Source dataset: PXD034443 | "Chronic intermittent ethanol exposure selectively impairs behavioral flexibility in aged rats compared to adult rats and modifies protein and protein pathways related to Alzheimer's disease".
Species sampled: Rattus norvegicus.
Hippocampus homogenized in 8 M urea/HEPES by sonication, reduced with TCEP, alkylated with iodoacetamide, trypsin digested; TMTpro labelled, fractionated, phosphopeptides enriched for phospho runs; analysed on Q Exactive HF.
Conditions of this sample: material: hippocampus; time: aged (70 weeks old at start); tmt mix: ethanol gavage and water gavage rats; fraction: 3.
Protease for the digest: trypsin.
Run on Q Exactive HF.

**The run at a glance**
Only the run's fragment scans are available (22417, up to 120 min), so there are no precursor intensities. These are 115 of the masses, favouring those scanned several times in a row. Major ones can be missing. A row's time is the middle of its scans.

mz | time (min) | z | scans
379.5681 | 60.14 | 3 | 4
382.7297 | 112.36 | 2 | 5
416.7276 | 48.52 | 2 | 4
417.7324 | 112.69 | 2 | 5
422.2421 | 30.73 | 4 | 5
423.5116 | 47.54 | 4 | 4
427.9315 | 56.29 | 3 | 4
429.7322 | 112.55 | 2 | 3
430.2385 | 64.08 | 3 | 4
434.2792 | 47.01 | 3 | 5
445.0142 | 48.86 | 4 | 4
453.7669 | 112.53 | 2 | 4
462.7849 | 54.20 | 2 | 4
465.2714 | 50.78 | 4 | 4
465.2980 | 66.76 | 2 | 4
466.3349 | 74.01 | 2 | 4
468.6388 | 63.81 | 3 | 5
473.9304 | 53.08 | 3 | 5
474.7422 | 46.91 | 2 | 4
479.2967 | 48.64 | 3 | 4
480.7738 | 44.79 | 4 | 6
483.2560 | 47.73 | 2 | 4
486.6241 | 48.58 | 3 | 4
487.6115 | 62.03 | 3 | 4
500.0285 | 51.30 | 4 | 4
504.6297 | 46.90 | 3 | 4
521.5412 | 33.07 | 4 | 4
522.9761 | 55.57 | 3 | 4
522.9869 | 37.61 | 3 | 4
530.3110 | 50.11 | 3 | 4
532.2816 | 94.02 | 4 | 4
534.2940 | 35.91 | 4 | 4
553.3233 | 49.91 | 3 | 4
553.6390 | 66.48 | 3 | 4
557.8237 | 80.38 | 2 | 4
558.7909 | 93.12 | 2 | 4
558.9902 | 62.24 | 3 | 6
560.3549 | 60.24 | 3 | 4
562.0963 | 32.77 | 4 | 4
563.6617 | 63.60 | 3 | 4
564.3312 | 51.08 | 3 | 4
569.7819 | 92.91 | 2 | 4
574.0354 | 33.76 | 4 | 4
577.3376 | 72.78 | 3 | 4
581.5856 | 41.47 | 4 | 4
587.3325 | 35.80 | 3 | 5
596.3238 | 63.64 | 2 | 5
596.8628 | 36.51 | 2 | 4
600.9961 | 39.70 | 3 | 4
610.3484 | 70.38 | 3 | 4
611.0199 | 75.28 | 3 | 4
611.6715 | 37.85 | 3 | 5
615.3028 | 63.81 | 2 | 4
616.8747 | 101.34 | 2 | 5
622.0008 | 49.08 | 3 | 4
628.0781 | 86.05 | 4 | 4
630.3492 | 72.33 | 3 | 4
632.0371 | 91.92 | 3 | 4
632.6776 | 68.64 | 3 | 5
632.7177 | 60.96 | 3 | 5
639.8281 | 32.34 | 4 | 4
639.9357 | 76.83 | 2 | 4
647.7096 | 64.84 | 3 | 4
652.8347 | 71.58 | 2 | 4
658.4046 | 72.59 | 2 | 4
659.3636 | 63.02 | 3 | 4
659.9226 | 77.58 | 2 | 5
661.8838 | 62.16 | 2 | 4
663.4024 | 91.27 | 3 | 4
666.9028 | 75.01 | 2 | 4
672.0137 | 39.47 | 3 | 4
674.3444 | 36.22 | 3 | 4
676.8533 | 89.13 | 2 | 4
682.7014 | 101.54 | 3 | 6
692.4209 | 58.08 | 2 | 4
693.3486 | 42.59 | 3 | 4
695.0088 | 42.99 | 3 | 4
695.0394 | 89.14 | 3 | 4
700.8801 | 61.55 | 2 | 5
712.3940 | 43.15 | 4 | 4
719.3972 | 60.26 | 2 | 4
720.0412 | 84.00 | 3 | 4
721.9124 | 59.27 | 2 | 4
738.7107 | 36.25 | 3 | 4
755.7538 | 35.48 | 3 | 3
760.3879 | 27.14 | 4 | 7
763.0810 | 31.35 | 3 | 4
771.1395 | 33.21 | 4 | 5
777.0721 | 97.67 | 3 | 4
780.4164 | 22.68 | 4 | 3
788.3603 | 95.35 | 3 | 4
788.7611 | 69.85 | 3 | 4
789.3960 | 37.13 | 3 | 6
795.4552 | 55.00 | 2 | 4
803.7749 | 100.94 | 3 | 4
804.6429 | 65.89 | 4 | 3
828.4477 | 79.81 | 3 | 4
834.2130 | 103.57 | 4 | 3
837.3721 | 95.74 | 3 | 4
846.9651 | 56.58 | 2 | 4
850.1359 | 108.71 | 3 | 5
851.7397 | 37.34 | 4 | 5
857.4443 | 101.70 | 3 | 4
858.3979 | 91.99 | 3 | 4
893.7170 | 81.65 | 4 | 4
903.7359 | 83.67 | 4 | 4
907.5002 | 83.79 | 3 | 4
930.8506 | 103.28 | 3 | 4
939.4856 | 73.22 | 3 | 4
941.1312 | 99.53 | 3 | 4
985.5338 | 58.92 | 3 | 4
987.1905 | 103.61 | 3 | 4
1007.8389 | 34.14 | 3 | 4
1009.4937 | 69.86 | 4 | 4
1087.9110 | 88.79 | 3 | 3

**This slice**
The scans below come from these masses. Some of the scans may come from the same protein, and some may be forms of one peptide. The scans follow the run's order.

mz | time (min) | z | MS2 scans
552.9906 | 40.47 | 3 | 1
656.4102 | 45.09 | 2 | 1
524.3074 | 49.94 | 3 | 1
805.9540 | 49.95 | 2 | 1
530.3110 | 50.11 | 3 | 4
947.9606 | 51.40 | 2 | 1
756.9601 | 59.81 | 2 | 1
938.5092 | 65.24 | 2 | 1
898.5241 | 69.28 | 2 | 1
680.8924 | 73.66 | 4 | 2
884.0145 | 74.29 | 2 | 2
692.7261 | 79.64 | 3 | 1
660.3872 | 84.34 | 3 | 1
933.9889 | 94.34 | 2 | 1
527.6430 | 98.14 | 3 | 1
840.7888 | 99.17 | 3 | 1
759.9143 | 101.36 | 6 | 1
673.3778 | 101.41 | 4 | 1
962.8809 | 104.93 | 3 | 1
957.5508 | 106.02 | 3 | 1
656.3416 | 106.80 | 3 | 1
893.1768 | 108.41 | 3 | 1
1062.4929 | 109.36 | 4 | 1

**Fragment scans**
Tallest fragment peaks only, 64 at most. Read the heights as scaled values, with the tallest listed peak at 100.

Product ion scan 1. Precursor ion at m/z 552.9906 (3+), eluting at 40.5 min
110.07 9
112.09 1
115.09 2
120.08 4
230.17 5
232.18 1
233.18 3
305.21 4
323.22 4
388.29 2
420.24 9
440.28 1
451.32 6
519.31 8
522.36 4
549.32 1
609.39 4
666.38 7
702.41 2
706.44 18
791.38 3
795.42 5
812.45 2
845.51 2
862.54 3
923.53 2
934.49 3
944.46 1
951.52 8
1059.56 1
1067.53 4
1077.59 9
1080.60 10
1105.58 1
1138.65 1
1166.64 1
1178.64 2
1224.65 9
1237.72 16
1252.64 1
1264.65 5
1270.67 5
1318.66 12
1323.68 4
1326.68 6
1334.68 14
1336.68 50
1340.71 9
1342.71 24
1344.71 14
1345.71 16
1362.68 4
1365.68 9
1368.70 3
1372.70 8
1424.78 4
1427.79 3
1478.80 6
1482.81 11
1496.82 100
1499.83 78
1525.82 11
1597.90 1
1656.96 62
Proposed peptides:
1) (tmtpro)-DVFERPSAK(tmtpro) | confident
Peaks accounted for: imm R-NH3 at 112.09, imm F at 120.08, cleaved tag at 305.21, b1 at 420.24, y1 at 451.32, b2 at 519.31, y2 at 522.36, y3 at 609.39, b3 at 666.38, y4 at 706.44, b4 at 795.42, y5-NH3 at 845.51, y5 at 862.54, a5 at 923.53, b5-NH3 at 934.49, b5 at 951.52, y7 at 1138.65, y8 at 1237.72, p at 1656.96

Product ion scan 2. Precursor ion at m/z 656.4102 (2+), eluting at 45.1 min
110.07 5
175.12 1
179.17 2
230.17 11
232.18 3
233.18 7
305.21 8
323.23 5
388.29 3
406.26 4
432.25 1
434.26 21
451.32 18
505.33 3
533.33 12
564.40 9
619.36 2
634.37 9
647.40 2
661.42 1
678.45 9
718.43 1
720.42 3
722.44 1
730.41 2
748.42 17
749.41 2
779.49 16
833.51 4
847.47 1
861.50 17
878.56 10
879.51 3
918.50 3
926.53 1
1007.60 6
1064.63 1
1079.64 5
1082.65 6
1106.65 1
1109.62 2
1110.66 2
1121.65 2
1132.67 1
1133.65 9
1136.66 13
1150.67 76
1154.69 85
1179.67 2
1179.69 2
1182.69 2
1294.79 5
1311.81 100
Proposed peptides:
1) (tmtpro)-EVAGSIK(tmtpro) | probable
Peaks accounted for: cleaved tag at 305.21, a1 at 406.26, b1 at 434.26, y1 at 451.32, a2 at 505.33, b2 at 533.33, y2 at 564.40, p-H2O²⁺ at 647.40, a5 at 720.42, b5-H2O at 730.41, b5 at 748.42, y5 at 779.49, a6 at 833.51, b6 at 861.50, y6 at 878.56, p at 1311.81

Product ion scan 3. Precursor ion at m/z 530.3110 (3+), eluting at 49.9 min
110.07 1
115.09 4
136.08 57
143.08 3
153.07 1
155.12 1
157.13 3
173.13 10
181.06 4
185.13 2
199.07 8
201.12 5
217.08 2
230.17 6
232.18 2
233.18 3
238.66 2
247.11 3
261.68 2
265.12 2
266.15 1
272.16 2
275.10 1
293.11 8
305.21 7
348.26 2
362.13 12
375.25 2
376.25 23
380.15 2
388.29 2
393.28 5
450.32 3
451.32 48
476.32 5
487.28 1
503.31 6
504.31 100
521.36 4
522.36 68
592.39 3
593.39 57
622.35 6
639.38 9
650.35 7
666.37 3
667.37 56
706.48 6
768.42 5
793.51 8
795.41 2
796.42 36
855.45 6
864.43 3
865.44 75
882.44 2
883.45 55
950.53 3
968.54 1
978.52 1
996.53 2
Proposed peptides:
1) (tmtpro)-AQYESLAAK(tmtpro) | confident
Peaks accounted for: int AA-CO at 115.09, imm Y at 136.08, int AA at 143.08, int LA-CO at 157.13, int SL-CO at 173.13, int LA at 185.13, int ES-H2O at 199.07, int SL at 201.12, int ES at 217.08, y2²⁺ at 261.68, int YE-CO at 265.12, int SLA at 272.16, int YE-H2O at 275.10, int YE at 293.11, cleaved tag at 305.21, a1 at 348.26, int YES-H2O at 362.13, b1 at 376.25, int YES at 380.15, y1 at 451.32, a2 at 476.32, b2-NH3 at 487.28, b2 at 504.31, y2 at 522.36, y3 at 593.39, a3 at 639.38, b3-NH3 at 650.35, b3 at 667.37, y4 at 706.48, a4 at 768.42, y5 at 793.51, b4 at 796.42, a5 at 855.45, b5-H2O at 865.44, b5 at 883.45, a6 at 968.54, b6-H2O at 978.52, b6 at 996.53

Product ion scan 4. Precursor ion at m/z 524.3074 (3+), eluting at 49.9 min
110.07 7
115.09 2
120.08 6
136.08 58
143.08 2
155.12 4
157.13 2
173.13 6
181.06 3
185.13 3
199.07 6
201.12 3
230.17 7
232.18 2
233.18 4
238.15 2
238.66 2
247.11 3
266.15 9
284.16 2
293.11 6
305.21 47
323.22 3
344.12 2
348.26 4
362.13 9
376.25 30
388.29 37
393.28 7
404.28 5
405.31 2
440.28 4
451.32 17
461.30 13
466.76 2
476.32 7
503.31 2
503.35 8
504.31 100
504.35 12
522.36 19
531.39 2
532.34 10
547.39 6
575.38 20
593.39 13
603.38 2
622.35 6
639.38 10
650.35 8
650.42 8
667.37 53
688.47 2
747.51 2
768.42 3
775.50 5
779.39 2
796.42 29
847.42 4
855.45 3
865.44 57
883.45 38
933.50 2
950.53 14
Proposed peptides: no confident match

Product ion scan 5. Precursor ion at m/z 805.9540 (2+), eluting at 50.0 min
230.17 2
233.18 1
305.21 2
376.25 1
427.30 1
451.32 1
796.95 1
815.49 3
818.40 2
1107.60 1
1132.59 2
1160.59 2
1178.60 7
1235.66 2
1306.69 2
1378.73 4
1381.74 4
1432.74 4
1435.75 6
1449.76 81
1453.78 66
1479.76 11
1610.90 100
Proposed peptides:
1) (tmtpro)-AQYESLAAK(tmtpro) and a sodium ion in place of a proton (+21.982 Da), position not fixed by the fragments | possible
Peaks accounted for: cleaved tag at 305.21, b1 at 376.25, y1 at 451.32, p-H2O²⁺ at 796.95, b4 at 818.40, y7 at 1107.60, a8 at 1132.59, b8 at 1160.59, y8 at 1235.66, p at 1610.90

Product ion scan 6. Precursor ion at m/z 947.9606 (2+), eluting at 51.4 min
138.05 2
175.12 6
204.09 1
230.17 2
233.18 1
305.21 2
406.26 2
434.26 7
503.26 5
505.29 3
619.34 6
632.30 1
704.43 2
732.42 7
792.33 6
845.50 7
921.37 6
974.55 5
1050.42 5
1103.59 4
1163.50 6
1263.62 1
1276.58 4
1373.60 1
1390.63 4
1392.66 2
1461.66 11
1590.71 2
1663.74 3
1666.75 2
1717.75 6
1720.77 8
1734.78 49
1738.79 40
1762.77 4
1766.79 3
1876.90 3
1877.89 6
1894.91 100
Proposed peptides:
1) (tmtpro)-EANLLEEC(cam)EQAER | confident
Peaks accounted for: y1 at 175.12, cleaved tag at 305.21, a1 at 406.26, b1 at 434.26, y4 at 503.26, b2 at 505.29, b3 at 619.34, y5 at 632.30, a4 at 704.43, b4 at 732.42, y6 at 792.33, b5 at 845.50, y7 at 921.37, b6 at 974.55, y8 at 1050.42, b7 at 1103.59, y9 at 1163.50, b8 at 1263.62, y10 at 1276.58, y11-NH3 at 1373.60, y11 at 1390.63, b9 at 1392.66, y12 at 1461.66, p at 1894.91

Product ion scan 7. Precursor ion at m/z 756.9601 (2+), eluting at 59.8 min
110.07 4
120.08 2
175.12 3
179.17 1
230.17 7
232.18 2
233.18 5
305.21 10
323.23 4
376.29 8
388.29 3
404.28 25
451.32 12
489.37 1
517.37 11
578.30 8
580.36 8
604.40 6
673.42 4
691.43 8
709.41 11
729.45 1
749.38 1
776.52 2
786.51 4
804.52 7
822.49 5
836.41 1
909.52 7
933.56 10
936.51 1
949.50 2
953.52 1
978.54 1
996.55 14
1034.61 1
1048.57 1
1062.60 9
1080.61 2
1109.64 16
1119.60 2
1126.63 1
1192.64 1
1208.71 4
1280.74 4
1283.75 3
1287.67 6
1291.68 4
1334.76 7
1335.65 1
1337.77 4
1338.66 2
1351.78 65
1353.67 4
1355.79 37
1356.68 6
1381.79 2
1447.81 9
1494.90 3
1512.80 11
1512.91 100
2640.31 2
Proposed peptides:
1) (tmtpro)-VISSIEQ(deam)K(tmtpro) | probable
Peaks accounted for: cleaved tag at 305.21, a1 at 376.29, b1 at 404.28, y1 at 451.32, a2 at 489.37, b2 at 517.37, y2 at 580.36, b3 at 604.40, b4-H2O at 673.42, b4 at 691.43, y3 at 709.41, a5 at 776.52, b5-H2O at 786.51, b5 at 804.52, y4 at 822.49, y5 at 909.52, b6 at 933.56, y6-H2O at 978.54, y6 at 996.55, a7 at 1034.61, b7 at 1062.60, y7 at 1109.64, p at 1512.91

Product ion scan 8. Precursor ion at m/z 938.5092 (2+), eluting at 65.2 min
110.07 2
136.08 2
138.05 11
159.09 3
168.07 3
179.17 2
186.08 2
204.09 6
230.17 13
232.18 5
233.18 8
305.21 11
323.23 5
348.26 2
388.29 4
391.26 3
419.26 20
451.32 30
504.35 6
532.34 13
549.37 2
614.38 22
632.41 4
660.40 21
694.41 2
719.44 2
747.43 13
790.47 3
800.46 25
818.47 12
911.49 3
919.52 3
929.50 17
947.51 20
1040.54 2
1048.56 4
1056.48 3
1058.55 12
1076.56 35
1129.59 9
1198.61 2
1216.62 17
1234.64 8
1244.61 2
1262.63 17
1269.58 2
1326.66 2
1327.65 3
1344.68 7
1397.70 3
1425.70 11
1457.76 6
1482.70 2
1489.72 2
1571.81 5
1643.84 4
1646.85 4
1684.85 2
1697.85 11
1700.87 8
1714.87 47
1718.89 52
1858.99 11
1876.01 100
Proposed peptides:
1) (tmtpro)-NLQSAEEWYK(tmtpro) | confident
Peaks accounted for: imm Y at 136.08, imm W at 159.09, cleaved tag at 305.21, a1 at 391.26, b1 at 419.26, y1 at 451.32, a2 at 504.35, b2 at 532.34, y2 at 614.38, a3 at 632.41, b3 at 660.40, a4 at 719.44, b4 at 747.43, a5 at 790.47, y3 at 800.46, b5 at 818.47, y4-H2O at 911.49, a6 at 919.52, y4 at 929.50, b6 at 947.51, y5-H2O at 1040.54, a7 at 1048.56, y5 at 1058.55, b7 at 1076.56, y6 at 1129.59, y7-H2O at 1198.61, y7 at 1216.62, a8 at 1234.64, b8-H2O at 1244.61, b8 at 1262.63, y8-H2O at 1326.66, y8-NH3 at 1327.65, y8 at 1344.68, a9 at 1397.70, b9 at 1425.70, y9 at 1457.76, p at 1876.01

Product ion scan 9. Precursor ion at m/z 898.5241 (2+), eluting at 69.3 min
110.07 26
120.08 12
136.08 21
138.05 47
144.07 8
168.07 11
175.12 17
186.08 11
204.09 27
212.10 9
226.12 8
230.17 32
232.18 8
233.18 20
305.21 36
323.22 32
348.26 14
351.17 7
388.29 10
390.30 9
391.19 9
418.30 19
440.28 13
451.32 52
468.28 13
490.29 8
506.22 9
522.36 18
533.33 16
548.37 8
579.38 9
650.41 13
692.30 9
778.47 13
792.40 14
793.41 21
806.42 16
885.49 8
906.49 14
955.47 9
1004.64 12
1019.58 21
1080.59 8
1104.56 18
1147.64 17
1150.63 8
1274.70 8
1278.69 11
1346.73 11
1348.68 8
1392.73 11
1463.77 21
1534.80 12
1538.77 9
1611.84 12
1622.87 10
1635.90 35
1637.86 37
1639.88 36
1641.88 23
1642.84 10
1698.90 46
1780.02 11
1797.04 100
Proposed peptides:
1) (tmtpro)-LDSGDLLQQAK(tmtpro) | confident
Peaks accounted for: cleaved tag at 305.21, a1 at 390.30, b1 at 418.30, y1 at 451.32, y2 at 522.36, b2 at 533.33, y3 at 650.41, y4 at 778.47, b5 at 792.40, y6 at 1004.64, b9 at 1274.70

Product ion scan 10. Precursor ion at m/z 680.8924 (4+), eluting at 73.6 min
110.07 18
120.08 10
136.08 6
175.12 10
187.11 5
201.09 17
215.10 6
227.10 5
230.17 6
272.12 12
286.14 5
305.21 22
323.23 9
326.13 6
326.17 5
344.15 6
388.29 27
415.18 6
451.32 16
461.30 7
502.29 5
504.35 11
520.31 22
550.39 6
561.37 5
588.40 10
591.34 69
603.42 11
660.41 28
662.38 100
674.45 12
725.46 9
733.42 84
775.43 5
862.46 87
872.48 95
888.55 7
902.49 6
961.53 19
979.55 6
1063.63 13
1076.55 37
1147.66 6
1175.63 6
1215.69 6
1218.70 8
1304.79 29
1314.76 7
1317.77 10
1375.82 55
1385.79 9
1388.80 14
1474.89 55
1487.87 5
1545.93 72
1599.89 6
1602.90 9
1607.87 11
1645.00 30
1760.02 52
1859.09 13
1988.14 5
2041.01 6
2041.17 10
Proposed peptides:
1) (tmtpro)-SQAAAEVDVAVAK(tmtpro)PDLTSALR | confident
Peaks accounted for: y1 at 175.12, int VD-CO at 187.11, int AE at 201.09, int VD at 215.10, int AAE at 272.12, int DVA at 286.14, cleaved tag at 305.21, int EVD-H2O at 326.13, int PDL at 326.17, int EVD at 344.15, int AEVD at 415.18, b2-H2O at 502.29, int AK(tmtpro) at 504.35, b2 at 520.31, b3 at 591.34, int VAK(tmtpro) at 603.42, y6 at 660.41, b4 at 662.38, int AVAK(tmtpro) at 674.45, b5 at 733.42, y7 at 775.43, b6 at 862.46, y8 at 872.48, b7 at 961.53, b8 at 1076.55, b9 at 1175.63, y9 at 1304.79, y10 at 1375.82, y11 at 1474.89, y12 at 1545.93, y13 at 1645.00, y14 at 1760.02, y15 at 1859.09, y16 at 1988.14, y17-H2O at 2041.17

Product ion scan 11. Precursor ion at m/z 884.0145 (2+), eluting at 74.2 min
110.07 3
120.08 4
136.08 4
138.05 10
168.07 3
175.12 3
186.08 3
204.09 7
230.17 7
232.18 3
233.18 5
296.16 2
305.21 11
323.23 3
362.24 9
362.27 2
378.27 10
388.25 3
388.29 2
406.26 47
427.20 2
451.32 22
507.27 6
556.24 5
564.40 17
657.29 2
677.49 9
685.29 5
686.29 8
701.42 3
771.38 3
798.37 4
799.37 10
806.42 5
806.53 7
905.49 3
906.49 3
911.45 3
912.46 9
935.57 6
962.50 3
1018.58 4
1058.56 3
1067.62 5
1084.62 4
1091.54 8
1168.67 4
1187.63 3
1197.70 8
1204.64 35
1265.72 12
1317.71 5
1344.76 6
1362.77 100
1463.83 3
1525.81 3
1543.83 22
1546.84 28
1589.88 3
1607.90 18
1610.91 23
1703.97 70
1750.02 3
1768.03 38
Proposed peptides:
1) (tmtpro)-TPPTMEEILK(tmtpro) | confident
Peaks accounted for: cleaved tag at 305.21, a1 at 378.27, b1 at 406.26, y1 at 451.32, y2 at 564.40, y3 at 677.49, b4 at 701.42, y4 at 806.53, y5 at 935.57

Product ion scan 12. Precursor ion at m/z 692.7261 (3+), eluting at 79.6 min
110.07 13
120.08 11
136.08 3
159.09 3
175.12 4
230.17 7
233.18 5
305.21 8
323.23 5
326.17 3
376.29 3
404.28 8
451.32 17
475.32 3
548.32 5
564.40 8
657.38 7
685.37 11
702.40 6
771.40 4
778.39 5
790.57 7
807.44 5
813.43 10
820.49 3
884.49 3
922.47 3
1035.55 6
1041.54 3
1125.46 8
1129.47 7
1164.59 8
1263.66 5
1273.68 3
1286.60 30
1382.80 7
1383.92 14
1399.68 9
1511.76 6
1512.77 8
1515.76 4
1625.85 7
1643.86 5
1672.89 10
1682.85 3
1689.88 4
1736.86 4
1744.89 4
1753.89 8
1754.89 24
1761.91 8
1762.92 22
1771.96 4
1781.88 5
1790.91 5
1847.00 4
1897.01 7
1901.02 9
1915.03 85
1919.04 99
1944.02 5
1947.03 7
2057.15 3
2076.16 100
Proposed peptides:
1) (tmtpro)-VAQSLC(cam)GEDLIIK(tmtpro), carrying a sodium ion in place of a proton (+21.982 Da) at an undetermined site | probable
Peaks accounted for: cleaved tag at 305.21, a1 at 376.29, b1 at 404.28, y1 at 451.32, b2 at 475.32, y2 at 564.40, y9-NH3²⁺ at 685.37, y4 at 790.57, y8 at 1273.68, b9 at 1286.60, b10 at 1399.68, b11 at 1512.77, b12 at 1625.85, y12 at 1672.89, p at 2076.16

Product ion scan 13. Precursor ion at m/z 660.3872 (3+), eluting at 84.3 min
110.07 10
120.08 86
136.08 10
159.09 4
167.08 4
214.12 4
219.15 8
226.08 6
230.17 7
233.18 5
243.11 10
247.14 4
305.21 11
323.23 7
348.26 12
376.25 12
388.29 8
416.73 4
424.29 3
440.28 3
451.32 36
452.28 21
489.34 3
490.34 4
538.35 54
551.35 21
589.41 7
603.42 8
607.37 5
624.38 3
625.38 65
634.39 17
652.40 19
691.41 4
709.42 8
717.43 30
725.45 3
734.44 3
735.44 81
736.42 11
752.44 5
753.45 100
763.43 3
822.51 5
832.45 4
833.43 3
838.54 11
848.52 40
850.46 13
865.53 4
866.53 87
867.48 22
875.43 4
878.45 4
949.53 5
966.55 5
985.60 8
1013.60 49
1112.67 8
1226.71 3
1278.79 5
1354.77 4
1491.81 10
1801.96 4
Proposed peptides:
1) (tmtpro)-FVTTLFVNQSSK(tmtpro) | confident
Peaks accounted for: imm F at 120.08, int VN at 214.12, int FV-CO at 219.15, int NQ at 243.11, int FV at 247.14, cleaved tag at 305.21, a1 at 424.29, y1 at 451.32, b1 at 452.28, y2 at 538.35, b2 at 551.35, y3-H2O at 607.37, y3 at 625.38, b3-H2O at 634.39, b3 at 652.40, a4 at 725.45, b4-H2O at 735.44, y4-NH3 at 736.42, b4 at 753.45, a5 at 838.54, b5-H2O at 848.52, y5-NH3 at 850.46, b5 at 866.53, y5 at 867.48, y6-NH3 at 949.53, y6 at 966.55, a6 at 985.60, b6 at 1013.60, b7 at 1112.67, b8 at 1226.71, b9 at 1354.77

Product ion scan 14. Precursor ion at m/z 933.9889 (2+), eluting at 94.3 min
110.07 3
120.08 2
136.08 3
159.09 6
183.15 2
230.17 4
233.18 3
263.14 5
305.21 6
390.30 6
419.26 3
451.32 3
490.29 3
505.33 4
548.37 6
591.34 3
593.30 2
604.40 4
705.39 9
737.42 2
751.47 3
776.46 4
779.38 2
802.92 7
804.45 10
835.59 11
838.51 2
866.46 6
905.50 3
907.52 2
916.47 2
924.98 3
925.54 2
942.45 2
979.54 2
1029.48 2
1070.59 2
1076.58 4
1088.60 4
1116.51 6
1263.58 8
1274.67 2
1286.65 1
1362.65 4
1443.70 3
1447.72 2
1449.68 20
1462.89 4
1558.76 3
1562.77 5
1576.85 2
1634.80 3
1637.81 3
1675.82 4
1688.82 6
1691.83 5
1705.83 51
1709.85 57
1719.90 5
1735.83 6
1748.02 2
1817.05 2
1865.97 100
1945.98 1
Proposed peptides:
1) (tmtpro)-ISVFSSYWSSRPF | confident
Peaks accounted for: imm F at 120.08, imm Y at 136.08, imm W at 159.09, y2 at 263.14, cleaved tag at 305.21, a1 at 390.30, b2 at 505.33, y5 at 593.30, b3 at 604.40, b4 at 751.47, y6 at 779.38, b11²⁺ at 802.92, b5 at 838.51, b6-H2O at 907.52, p-H2O²⁺ at 924.98, b6 at 925.54, y7 at 942.45, y8 at 1029.48, b7-H2O at 1070.59, b7 at 1088.60, y9 at 1116.51, y10 at 1263.58, b8 at 1274.67, y11 at 1362.65, y12 at 1449.68

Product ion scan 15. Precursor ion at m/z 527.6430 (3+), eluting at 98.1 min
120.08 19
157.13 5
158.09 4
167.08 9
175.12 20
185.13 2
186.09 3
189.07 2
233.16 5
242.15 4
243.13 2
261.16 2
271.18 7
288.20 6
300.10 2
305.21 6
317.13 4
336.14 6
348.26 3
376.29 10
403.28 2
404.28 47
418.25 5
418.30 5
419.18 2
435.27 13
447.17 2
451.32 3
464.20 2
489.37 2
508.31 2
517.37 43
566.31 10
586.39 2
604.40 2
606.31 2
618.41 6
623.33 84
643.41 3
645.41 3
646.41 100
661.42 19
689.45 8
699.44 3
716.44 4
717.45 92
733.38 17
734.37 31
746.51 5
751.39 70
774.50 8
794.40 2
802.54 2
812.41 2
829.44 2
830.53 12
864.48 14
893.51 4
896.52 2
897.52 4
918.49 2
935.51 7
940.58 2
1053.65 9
Proposed peptides:
1) (tmtpro)-VIEALQGMFIR | confident
Peaks accounted for: imm F at 120.08, int AL-CO at 157.13, y1-NH3 at 158.09, y1 at 175.12, int AL at 185.13, int QG at 186.09, int GM at 189.07, int FI-CO at 233.16, int LQ at 242.15, int IE at 243.13, int FI at 261.16, y2-NH3 at 271.18, y2 at 288.20, cleaved tag at 305.21, int QGM at 317.13, int GMF at 336.14, a1 at 376.29, b1 at 404.28, y3-NH3 at 418.25, y3 at 435.27, int QGMF at 464.20, a2 at 489.37, b2 at 517.37, y4 at 566.31, y5-NH3 at 606.31, a3 at 618.41, y5 at 623.33, b3 at 646.41, a4 at 689.45, b4-H2O at 699.44, b4 at 717.45, y6-NH3 at 734.37, y6 at 751.39, a5 at 802.54, b5 at 830.53, y7 at 864.48, y8-NH3 at 918.49, y8 at 935.51, b6-H2O at 940.58

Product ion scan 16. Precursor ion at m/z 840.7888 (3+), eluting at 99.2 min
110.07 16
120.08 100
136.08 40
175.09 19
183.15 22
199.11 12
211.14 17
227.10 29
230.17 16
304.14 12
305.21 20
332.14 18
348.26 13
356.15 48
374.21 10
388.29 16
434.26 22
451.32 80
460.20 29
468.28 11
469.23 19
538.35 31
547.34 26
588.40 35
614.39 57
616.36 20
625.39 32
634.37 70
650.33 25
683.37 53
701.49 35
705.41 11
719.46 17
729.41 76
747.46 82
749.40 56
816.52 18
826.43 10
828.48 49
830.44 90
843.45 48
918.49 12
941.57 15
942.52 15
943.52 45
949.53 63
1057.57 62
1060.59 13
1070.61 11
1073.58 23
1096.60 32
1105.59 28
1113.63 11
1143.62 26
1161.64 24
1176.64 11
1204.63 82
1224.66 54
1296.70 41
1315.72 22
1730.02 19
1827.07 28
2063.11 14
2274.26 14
Proposed peptides:
1) (tmtpro)-EISLW(ox)FQPEELVDYK(tmtpro) | probable
Peaks accounted for: imm F at 120.08, imm Y at 136.08, int PE-CO at 199.11, int PE at 227.10, cleaved tag at 305.21, int PEE at 356.15, b1 at 434.26, y1 at 451.32, int PEEL at 469.23, b2 at 547.34, y2 at 614.39, b3-H2O at 616.36, b3 at 634.37, a4 at 719.46, y3 at 729.41, b4 at 747.46, y4 at 828.48, y5 at 941.57, b5 at 949.53, y6 at 1070.61, b6 at 1096.60, b7 at 1224.66, y8 at 1296.70

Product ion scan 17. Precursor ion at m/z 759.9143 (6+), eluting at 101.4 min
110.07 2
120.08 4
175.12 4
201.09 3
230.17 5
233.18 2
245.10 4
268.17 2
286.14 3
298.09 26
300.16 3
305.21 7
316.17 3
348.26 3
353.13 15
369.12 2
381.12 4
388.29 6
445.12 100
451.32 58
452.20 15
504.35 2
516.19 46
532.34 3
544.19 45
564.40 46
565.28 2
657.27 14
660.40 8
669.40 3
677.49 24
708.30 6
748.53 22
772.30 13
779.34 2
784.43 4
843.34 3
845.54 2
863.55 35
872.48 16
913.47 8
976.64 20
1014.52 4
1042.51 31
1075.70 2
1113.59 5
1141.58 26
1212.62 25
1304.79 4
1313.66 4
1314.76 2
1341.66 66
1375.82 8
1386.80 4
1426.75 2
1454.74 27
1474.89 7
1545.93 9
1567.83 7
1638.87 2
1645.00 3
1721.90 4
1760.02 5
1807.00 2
Relative to scan 10, this peptide measures about 1833.90 Da heavier. Shared peaks include that scan's y6, y8, y9, y10, y11, y12, y13 and y14.
Proposed peptides:
1) (tmtpro)-QVHDEEVAELLATLQASSQAAAEVDVAVAK(tmtpro)PDLTSALR | confident
Peaks accounted for: imm H at 110.07, y1 at 175.12, int EVA at 300.16, cleaved tag at 305.21, a2 at 504.35, b2 at 532.34, y6 at 660.40, b3 at 669.40, b4 at 784.43, y8 at 872.48, b5 at 913.47, a6 at 1014.52, b6 at 1042.51, b18²⁺ at 1113.59, b7 at 1141.58, b8 at 1212.62, y9 at 1304.79, a9 at 1313.66, b9 at 1341.66, y10 at 1375.82, a10 at 1426.75, b10 at 1454.74, y11 at 1474.89, y12 at 1545.93, b11 at 1567.83, b12 at 1638.87, y13 at 1645.00, b13-H2O at 1721.90, y14 at 1760.02

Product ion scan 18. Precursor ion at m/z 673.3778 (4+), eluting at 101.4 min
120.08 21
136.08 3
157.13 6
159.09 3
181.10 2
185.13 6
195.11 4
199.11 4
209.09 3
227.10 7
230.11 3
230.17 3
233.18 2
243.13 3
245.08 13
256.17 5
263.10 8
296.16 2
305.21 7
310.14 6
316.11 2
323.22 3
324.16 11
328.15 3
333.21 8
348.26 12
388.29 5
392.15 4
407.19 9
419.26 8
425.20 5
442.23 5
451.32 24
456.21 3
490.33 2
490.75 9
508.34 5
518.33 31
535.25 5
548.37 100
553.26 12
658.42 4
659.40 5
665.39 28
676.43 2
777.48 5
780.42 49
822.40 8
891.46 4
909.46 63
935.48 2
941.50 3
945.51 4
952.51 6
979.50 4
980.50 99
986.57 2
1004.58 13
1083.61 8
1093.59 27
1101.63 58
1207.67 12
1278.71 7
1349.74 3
Proposed peptides:
1) (tmtpro)-NVFDEAILAALEPPETQPK(tmtpro) | confident
Peaks accounted for: imm F at 120.08, int AI-CO at 157.13, int AI at 185.13, int PP at 195.11, int EP-CO at 199.11, int EP-H2O at 209.09, int EP at 227.10, int TQ at 230.11, int LE at 243.13, int DE at 245.08, int LAA at 256.17, int FD at 263.10, cleaved tag at 305.21, int PET-H2O at 310.14, int DEA at 316.11, int EPP at 324.16, int PET at 328.15, int FDE at 392.15, b1 at 419.26, int PPET at 425.20, y1 at 451.32, int PETQ at 456.21, a2 at 490.33, b2 at 518.33, y2 at 548.37, int PPETQ at 553.26, y3-H2O at 658.42, y3-NH3 at 659.40, b3 at 665.39, y3 at 676.43, y4 at 777.48, b4 at 780.42, b5-H2O at 891.46, b5 at 909.46, a6 at 952.51, b6 at 980.50, y7-NH3 at 1083.61, b7 at 1093.59

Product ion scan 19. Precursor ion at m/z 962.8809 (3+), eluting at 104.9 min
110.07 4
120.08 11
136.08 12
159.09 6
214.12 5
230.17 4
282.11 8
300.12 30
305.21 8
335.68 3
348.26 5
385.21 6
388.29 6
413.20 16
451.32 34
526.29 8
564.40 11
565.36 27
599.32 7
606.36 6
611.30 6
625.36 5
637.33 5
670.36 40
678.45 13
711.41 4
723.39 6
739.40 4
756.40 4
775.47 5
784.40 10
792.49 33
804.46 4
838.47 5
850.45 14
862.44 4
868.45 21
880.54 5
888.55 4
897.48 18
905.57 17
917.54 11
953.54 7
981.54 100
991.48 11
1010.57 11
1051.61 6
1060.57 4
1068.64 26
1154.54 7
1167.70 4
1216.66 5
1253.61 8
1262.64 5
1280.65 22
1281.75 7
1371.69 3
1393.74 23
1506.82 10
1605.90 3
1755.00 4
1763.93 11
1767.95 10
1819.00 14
Proposed peptides:
1) (tmtpro)-M(ox)FAPTLPSDLLVNVYINLNK(tmtpro) | confident
Peaks accounted for: imm F at 120.08, imm Y at 136.08, int VN at 214.12, int PSD-H2O at 282.11, int PSD at 300.12, cleaved tag at 305.21, int LPSD at 413.20, y1 at 451.32, int PSDLL at 526.29, y2 at 565.36, b2 at 599.32, b3-CH4SO at 606.36, int PTLPSD at 611.30, int PSDLLV at 625.36, b3 at 670.36, y3 at 678.45, y4-NH3 at 775.47, y4 at 792.49, b5-CH4SO at 804.46, b5-H2O at 850.45, b5 at 868.45, y5-NH3 at 888.55, y5 at 905.57, b6-CH4SO at 917.54, y14²⁺ at 953.54, b6 at 981.54, y6-NH3 at 1051.61, y6 at 1068.64, y7 at 1167.70, b9-CH4SO at 1216.66, b9-H2O at 1262.64, b9 at 1280.65, y8 at 1281.75, b10 at 1393.74, b11 at 1506.82, b12 at 1605.90, b14-CH4SO at 1755.00, b14 at 1819.00

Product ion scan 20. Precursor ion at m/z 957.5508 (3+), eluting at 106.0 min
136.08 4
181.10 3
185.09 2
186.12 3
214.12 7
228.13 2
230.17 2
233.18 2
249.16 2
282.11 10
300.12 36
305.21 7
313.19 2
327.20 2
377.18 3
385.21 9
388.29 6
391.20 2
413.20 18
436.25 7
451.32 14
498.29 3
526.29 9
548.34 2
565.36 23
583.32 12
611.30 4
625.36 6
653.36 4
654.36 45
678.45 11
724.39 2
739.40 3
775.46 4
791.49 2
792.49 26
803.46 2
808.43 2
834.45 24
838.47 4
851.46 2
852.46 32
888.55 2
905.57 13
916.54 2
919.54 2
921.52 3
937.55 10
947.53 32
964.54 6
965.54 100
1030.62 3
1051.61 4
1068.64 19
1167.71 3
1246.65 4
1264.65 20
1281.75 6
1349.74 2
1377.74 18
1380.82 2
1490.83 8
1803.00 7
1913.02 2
Against scan 19, this peptide measures about 15.99 Da lighter. Shared peaks include scan 19's y1, y2, y3, y4, y5, y6, y7 and y8. Moved by the same mass: scan 19's b2 to 583.32, b3 to 654.36, b5 to 852.46, b6 to 965.54, b9 to 1264.65.
Proposed peptides:
1) (tmtpro)-MFAPTLPSDLLVNVYINLNK(tmtpro) | confident
Peaks accounted for: imm Y at 136.08, int PS at 185.09, int VN-CO at 186.12, int VN at 214.12, int IN at 228.13, int PSD-H2O at 282.11, int PSD at 300.12, cleaved tag at 305.21, int VNV at 313.19, int LVN at 327.20, int NVY at 377.18, int YIN at 391.20, int LPSD at 413.20, b1 at 436.25, y1 at 451.32, int PSDLL at 526.29, y2-NH3 at 548.34, y2 at 565.36, b2 at 583.32, int PTLPSD at 611.30, int PSDLLV at 625.36, b3 at 654.36, y3 at 678.45, y4-NH3 at 775.46, y4 at 792.49, b5-H2O at 834.45, b5 at 852.46, y5-NH3 at 888.55, y5 at 905.57, a6 at 937.55, b6-H2O at 947.53, b6 at 965.54, y6-NH3 at 1051.61, y6 at 1068.64, y7 at 1167.71, b9-H2O at 1246.65, b9 at 1264.65, y8 at 1281.75, a10 at 1349.74, b10 at 1377.74, y9 at 1380.82, b11 at 1490.83, b14 at 1803.00

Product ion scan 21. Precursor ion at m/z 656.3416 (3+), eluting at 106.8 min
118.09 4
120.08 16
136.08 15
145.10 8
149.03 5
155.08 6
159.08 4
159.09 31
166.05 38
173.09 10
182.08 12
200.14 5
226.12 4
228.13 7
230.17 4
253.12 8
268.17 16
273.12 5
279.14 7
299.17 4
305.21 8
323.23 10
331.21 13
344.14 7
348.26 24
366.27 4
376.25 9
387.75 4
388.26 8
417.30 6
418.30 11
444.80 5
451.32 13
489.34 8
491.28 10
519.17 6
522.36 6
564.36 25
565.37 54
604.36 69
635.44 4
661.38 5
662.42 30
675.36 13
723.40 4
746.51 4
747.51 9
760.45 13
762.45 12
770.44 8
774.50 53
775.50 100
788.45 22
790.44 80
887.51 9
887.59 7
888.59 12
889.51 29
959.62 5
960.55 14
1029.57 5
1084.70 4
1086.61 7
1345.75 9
Proposed peptides:
1) (tmtpro)-ALDWVASANLLDDIM(ox) | confident
Peaks accounted for: imm W at 159.09, y1 at 166.05, int SAN at 273.12, y2 at 279.14, int ANL at 299.17, cleaved tag at 305.21, int LDD at 344.14, a1 at 348.26, b1 at 376.25, b2 at 489.34, b3 at 604.36, a4 at 762.45, b4 at 790.44, b5 at 889.51, b6 at 960.55, b7-H2O at 1029.57, b10 at 1345.75
Likely co-fragmented peptide: (tmtpro)-ADPSIVQALSLYDGLV, charge 3, m/z 655.70; its peaks: y1 at 118.09, b2 at 491.28, b4 at 675.36, b5 at 788.45, b6 at 887.51, b8 at 1086.61

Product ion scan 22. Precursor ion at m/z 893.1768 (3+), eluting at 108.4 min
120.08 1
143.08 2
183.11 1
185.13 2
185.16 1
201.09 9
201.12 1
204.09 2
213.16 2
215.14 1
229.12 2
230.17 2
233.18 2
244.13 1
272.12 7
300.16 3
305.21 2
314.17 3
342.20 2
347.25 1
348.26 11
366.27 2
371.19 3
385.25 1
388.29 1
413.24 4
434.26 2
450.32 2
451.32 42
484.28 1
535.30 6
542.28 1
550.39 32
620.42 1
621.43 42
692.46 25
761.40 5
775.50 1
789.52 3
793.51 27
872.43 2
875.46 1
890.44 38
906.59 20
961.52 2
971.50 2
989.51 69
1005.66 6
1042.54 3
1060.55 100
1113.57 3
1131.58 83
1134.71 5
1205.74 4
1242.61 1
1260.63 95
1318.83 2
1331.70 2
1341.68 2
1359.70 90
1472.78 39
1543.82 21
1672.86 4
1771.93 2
Proposed peptides:
1) (tmtpro)-ETPEEVAAEVLAEVITAAVK(tmtpro) | confident
Peaks accounted for: int AA at 143.08, int LA at 185.13, int VL-CO at 185.16, int AE at 201.09, int EV-CO at 201.12, int VL at 213.16, int IT at 215.14, int EV at 229.12, int TAA at 244.13, int AAE at 272.12, int EVA at 300.16, cleaved tag at 305.21, int LAE at 314.17, int EVAA at 371.19, int VITA at 385.25, int AEVL at 413.24, b1 at 434.26, y1 at 451.32, b2 at 535.30, y2 at 550.39, y3 at 621.43, y4 at 692.46, b4 at 761.40, y5-H2O at 775.50, y5 at 793.51, b5-H2O at 872.43, b5 at 890.44, y6 at 906.59, a6 at 961.52, b6-H2O at 971.50, b6 at 989.51, y7 at 1005.66, b7-H2O at 1042.54, b7 at 1060.55, b8-H2O at 1113.57, b8 at 1131.58, y8 at 1134.71, y9 at 1205.74, b9-H2O at 1242.61, b9 at 1260.63, y10 at 1318.83, a10 at 1331.70, b10-H2O at 1341.68, b10 at 1359.70, b11 at 1472.78, b12 at 1543.82, b13 at 1672.86, b14 at 1771.93

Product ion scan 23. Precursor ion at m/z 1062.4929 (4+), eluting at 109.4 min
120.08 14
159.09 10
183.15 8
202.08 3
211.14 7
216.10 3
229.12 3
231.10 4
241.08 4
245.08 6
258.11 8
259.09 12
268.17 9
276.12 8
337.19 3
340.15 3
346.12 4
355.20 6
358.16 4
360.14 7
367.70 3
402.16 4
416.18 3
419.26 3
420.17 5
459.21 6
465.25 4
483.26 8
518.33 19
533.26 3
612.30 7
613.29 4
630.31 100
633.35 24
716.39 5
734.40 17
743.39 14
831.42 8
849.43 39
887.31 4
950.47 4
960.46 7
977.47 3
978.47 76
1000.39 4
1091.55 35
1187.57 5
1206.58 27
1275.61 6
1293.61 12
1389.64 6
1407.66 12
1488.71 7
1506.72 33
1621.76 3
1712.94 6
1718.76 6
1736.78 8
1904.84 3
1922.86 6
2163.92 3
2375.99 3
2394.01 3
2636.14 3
Proposed peptides:
1) (tmtpro)-GGVDTDELDSNVDDWEEETIEFFVTEEVIPLGSQE | confident
Peaks accounted for: imm F at 120.08, imm W at 159.09, int IP-CO at 183.15, int SN at 202.08, int IP at 211.14, int SQ at 216.10, int LD at 229.12, int ET at 231.10, int DE at 245.08, y2-H2O at 258.11, y2-NH3 at 259.09, int PLG at 268.17, y2 at 276.12, int DEL-H2O at 340.15, y3-NH3 at 346.12, int PLGS at 355.20, int DEL at 358.16, int EET at 360.14, y4-H2O at 402.16, int DSNV at 416.18, b2 at 419.26, y4 at 420.17, int TDEL at 459.21, int PLGSQ at 483.26, b3 at 518.33, y5 at 533.26, y6-H2O at 612.30, y6-NH3 at 613.29, y6 at 630.31, b4 at 633.35, b5-H2O at 716.39, b5 at 734.40, y7 at 743.39, b6-H2O at 831.42, b6 at 849.43, a7 at 950.47, b7-H2O at 960.46, b7 at 978.47, b8 at 1091.55, b9 at 1206.58, b10-H2O at 1275.61, b10 at 1293.61, b11-H2O at 1389.64, b11 at 1407.66, b12-H2O at 1488.71, b12 at 1506.72, b13 at 1621.76, b14-H2O at 1718.76, b14 at 1736.78, b15-H2O at 1904.84, b15 at 1922.86, b17-NH3 at 2163.92, b19-NH3 at 2394.01, b21-NH3 at 2636.14

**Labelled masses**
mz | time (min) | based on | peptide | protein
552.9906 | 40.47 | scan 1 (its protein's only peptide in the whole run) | (tmtpro)-DVFERPSAK(tmtpro) | Mfap1a (rests on one peptide)
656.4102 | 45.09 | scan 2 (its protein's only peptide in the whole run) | (tmtpro)-EVAGSIK(tmtpro) | Ddi1 (rests on one peptide)
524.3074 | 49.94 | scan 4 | unlabelled | -
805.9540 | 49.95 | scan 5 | (tmtpro)-AQYESLAAK(tmtpro) plus a sodium ion in place of a proton (+21.982 Da), site not determined (only a guess) | Ina, if the peptide is right
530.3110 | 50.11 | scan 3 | (tmtpro)-AQYESLAAK(tmtpro) | Ina
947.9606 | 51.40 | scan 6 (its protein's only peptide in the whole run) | (tmtpro)-EANLLEEC(cam)EQAER | Ero1a (rests on one peptide)
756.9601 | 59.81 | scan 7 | (tmtpro)-VISSIEQ(deam)K(tmtpro) | Ywhab (or a close relative)
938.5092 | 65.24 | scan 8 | (tmtpro)-NLQSAEEWYK(tmtpro) | Ina
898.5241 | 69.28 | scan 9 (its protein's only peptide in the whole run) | (tmtpro)-LDSGDLLQQAK(tmtpro) | Naprt (rests on one peptide)
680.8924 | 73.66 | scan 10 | (tmtpro)-SQAAAEVDVAVAK(tmtpro)PDLTSALR | Ina
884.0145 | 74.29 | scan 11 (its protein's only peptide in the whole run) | (tmtpro)-TPPTMEEILK(tmtpro) | Ndufaf2 (rests on one peptide)
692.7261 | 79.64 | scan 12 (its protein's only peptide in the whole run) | (tmtpro)-VAQSLC(cam)GEDLIIK(tmtpro) + a sodium ion in place of a proton (+21.982 Da) (site open) | Tardbp (rests on one peptide)
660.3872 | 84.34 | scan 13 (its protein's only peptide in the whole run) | (tmtpro)-FVTTLFVNQSSK(tmtpro) | Amd1 (rests on one peptide)
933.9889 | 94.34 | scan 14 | (tmtpro)-ISVFSSYWSSRPF | Rogdi
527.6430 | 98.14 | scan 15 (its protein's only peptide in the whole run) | (tmtpro)-VIEALQGMFIR | Herc1 (rests on one peptide)
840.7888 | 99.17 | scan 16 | (tmtpro)-EISLW(ox)FQPEELVDYK(tmtpro) | Nme1
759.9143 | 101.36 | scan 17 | (tmtpro)-QVHDEEVAELLATLQASSQAAAEVDVAVAK(tmtpro)PDLTSALR | Ina
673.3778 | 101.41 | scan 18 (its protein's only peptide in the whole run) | (tmtpro)-NVFDEAILAALEPPETQPK(tmtpro) | Cdc42 (or a close relative) (rests on one peptide)
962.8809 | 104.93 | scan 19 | (tmtpro)-M(ox)FAPTLPSDLLVNVYINLNK(tmtpro) | Rogdi
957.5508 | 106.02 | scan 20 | (tmtpro)-MFAPTLPSDLLVNVYINLNK(tmtpro) | Rogdi
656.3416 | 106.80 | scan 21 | (tmtpro)-ALDWVASANLLDDIM(ox) | Ajm1
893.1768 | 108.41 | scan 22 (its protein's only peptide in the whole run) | (tmtpro)-ETPEEVAAEVLAEVITAAVK(tmtpro) | Akap8 (rests on one peptide)
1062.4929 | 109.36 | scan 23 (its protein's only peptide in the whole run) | (tmtpro)-GGVDTDELDSNVDDWEEETIEFFVTEEVIPLGSQE | Eif3b (rests on one peptide)

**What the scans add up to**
- Scans 3, 8, 10 and 17: 4 peptides of Alpha-internexin (Ina, P23565). These scans cover residues 229-266 and 270-288 of its 505 residues. Scan 5 may belong here too.
- Scans 14, 19 and 20: 2 peptides of Protein rogdi homolog (Rogdi, Q4V7D2). These scans cover residues 179-198 and 275-287 of its 287 residues.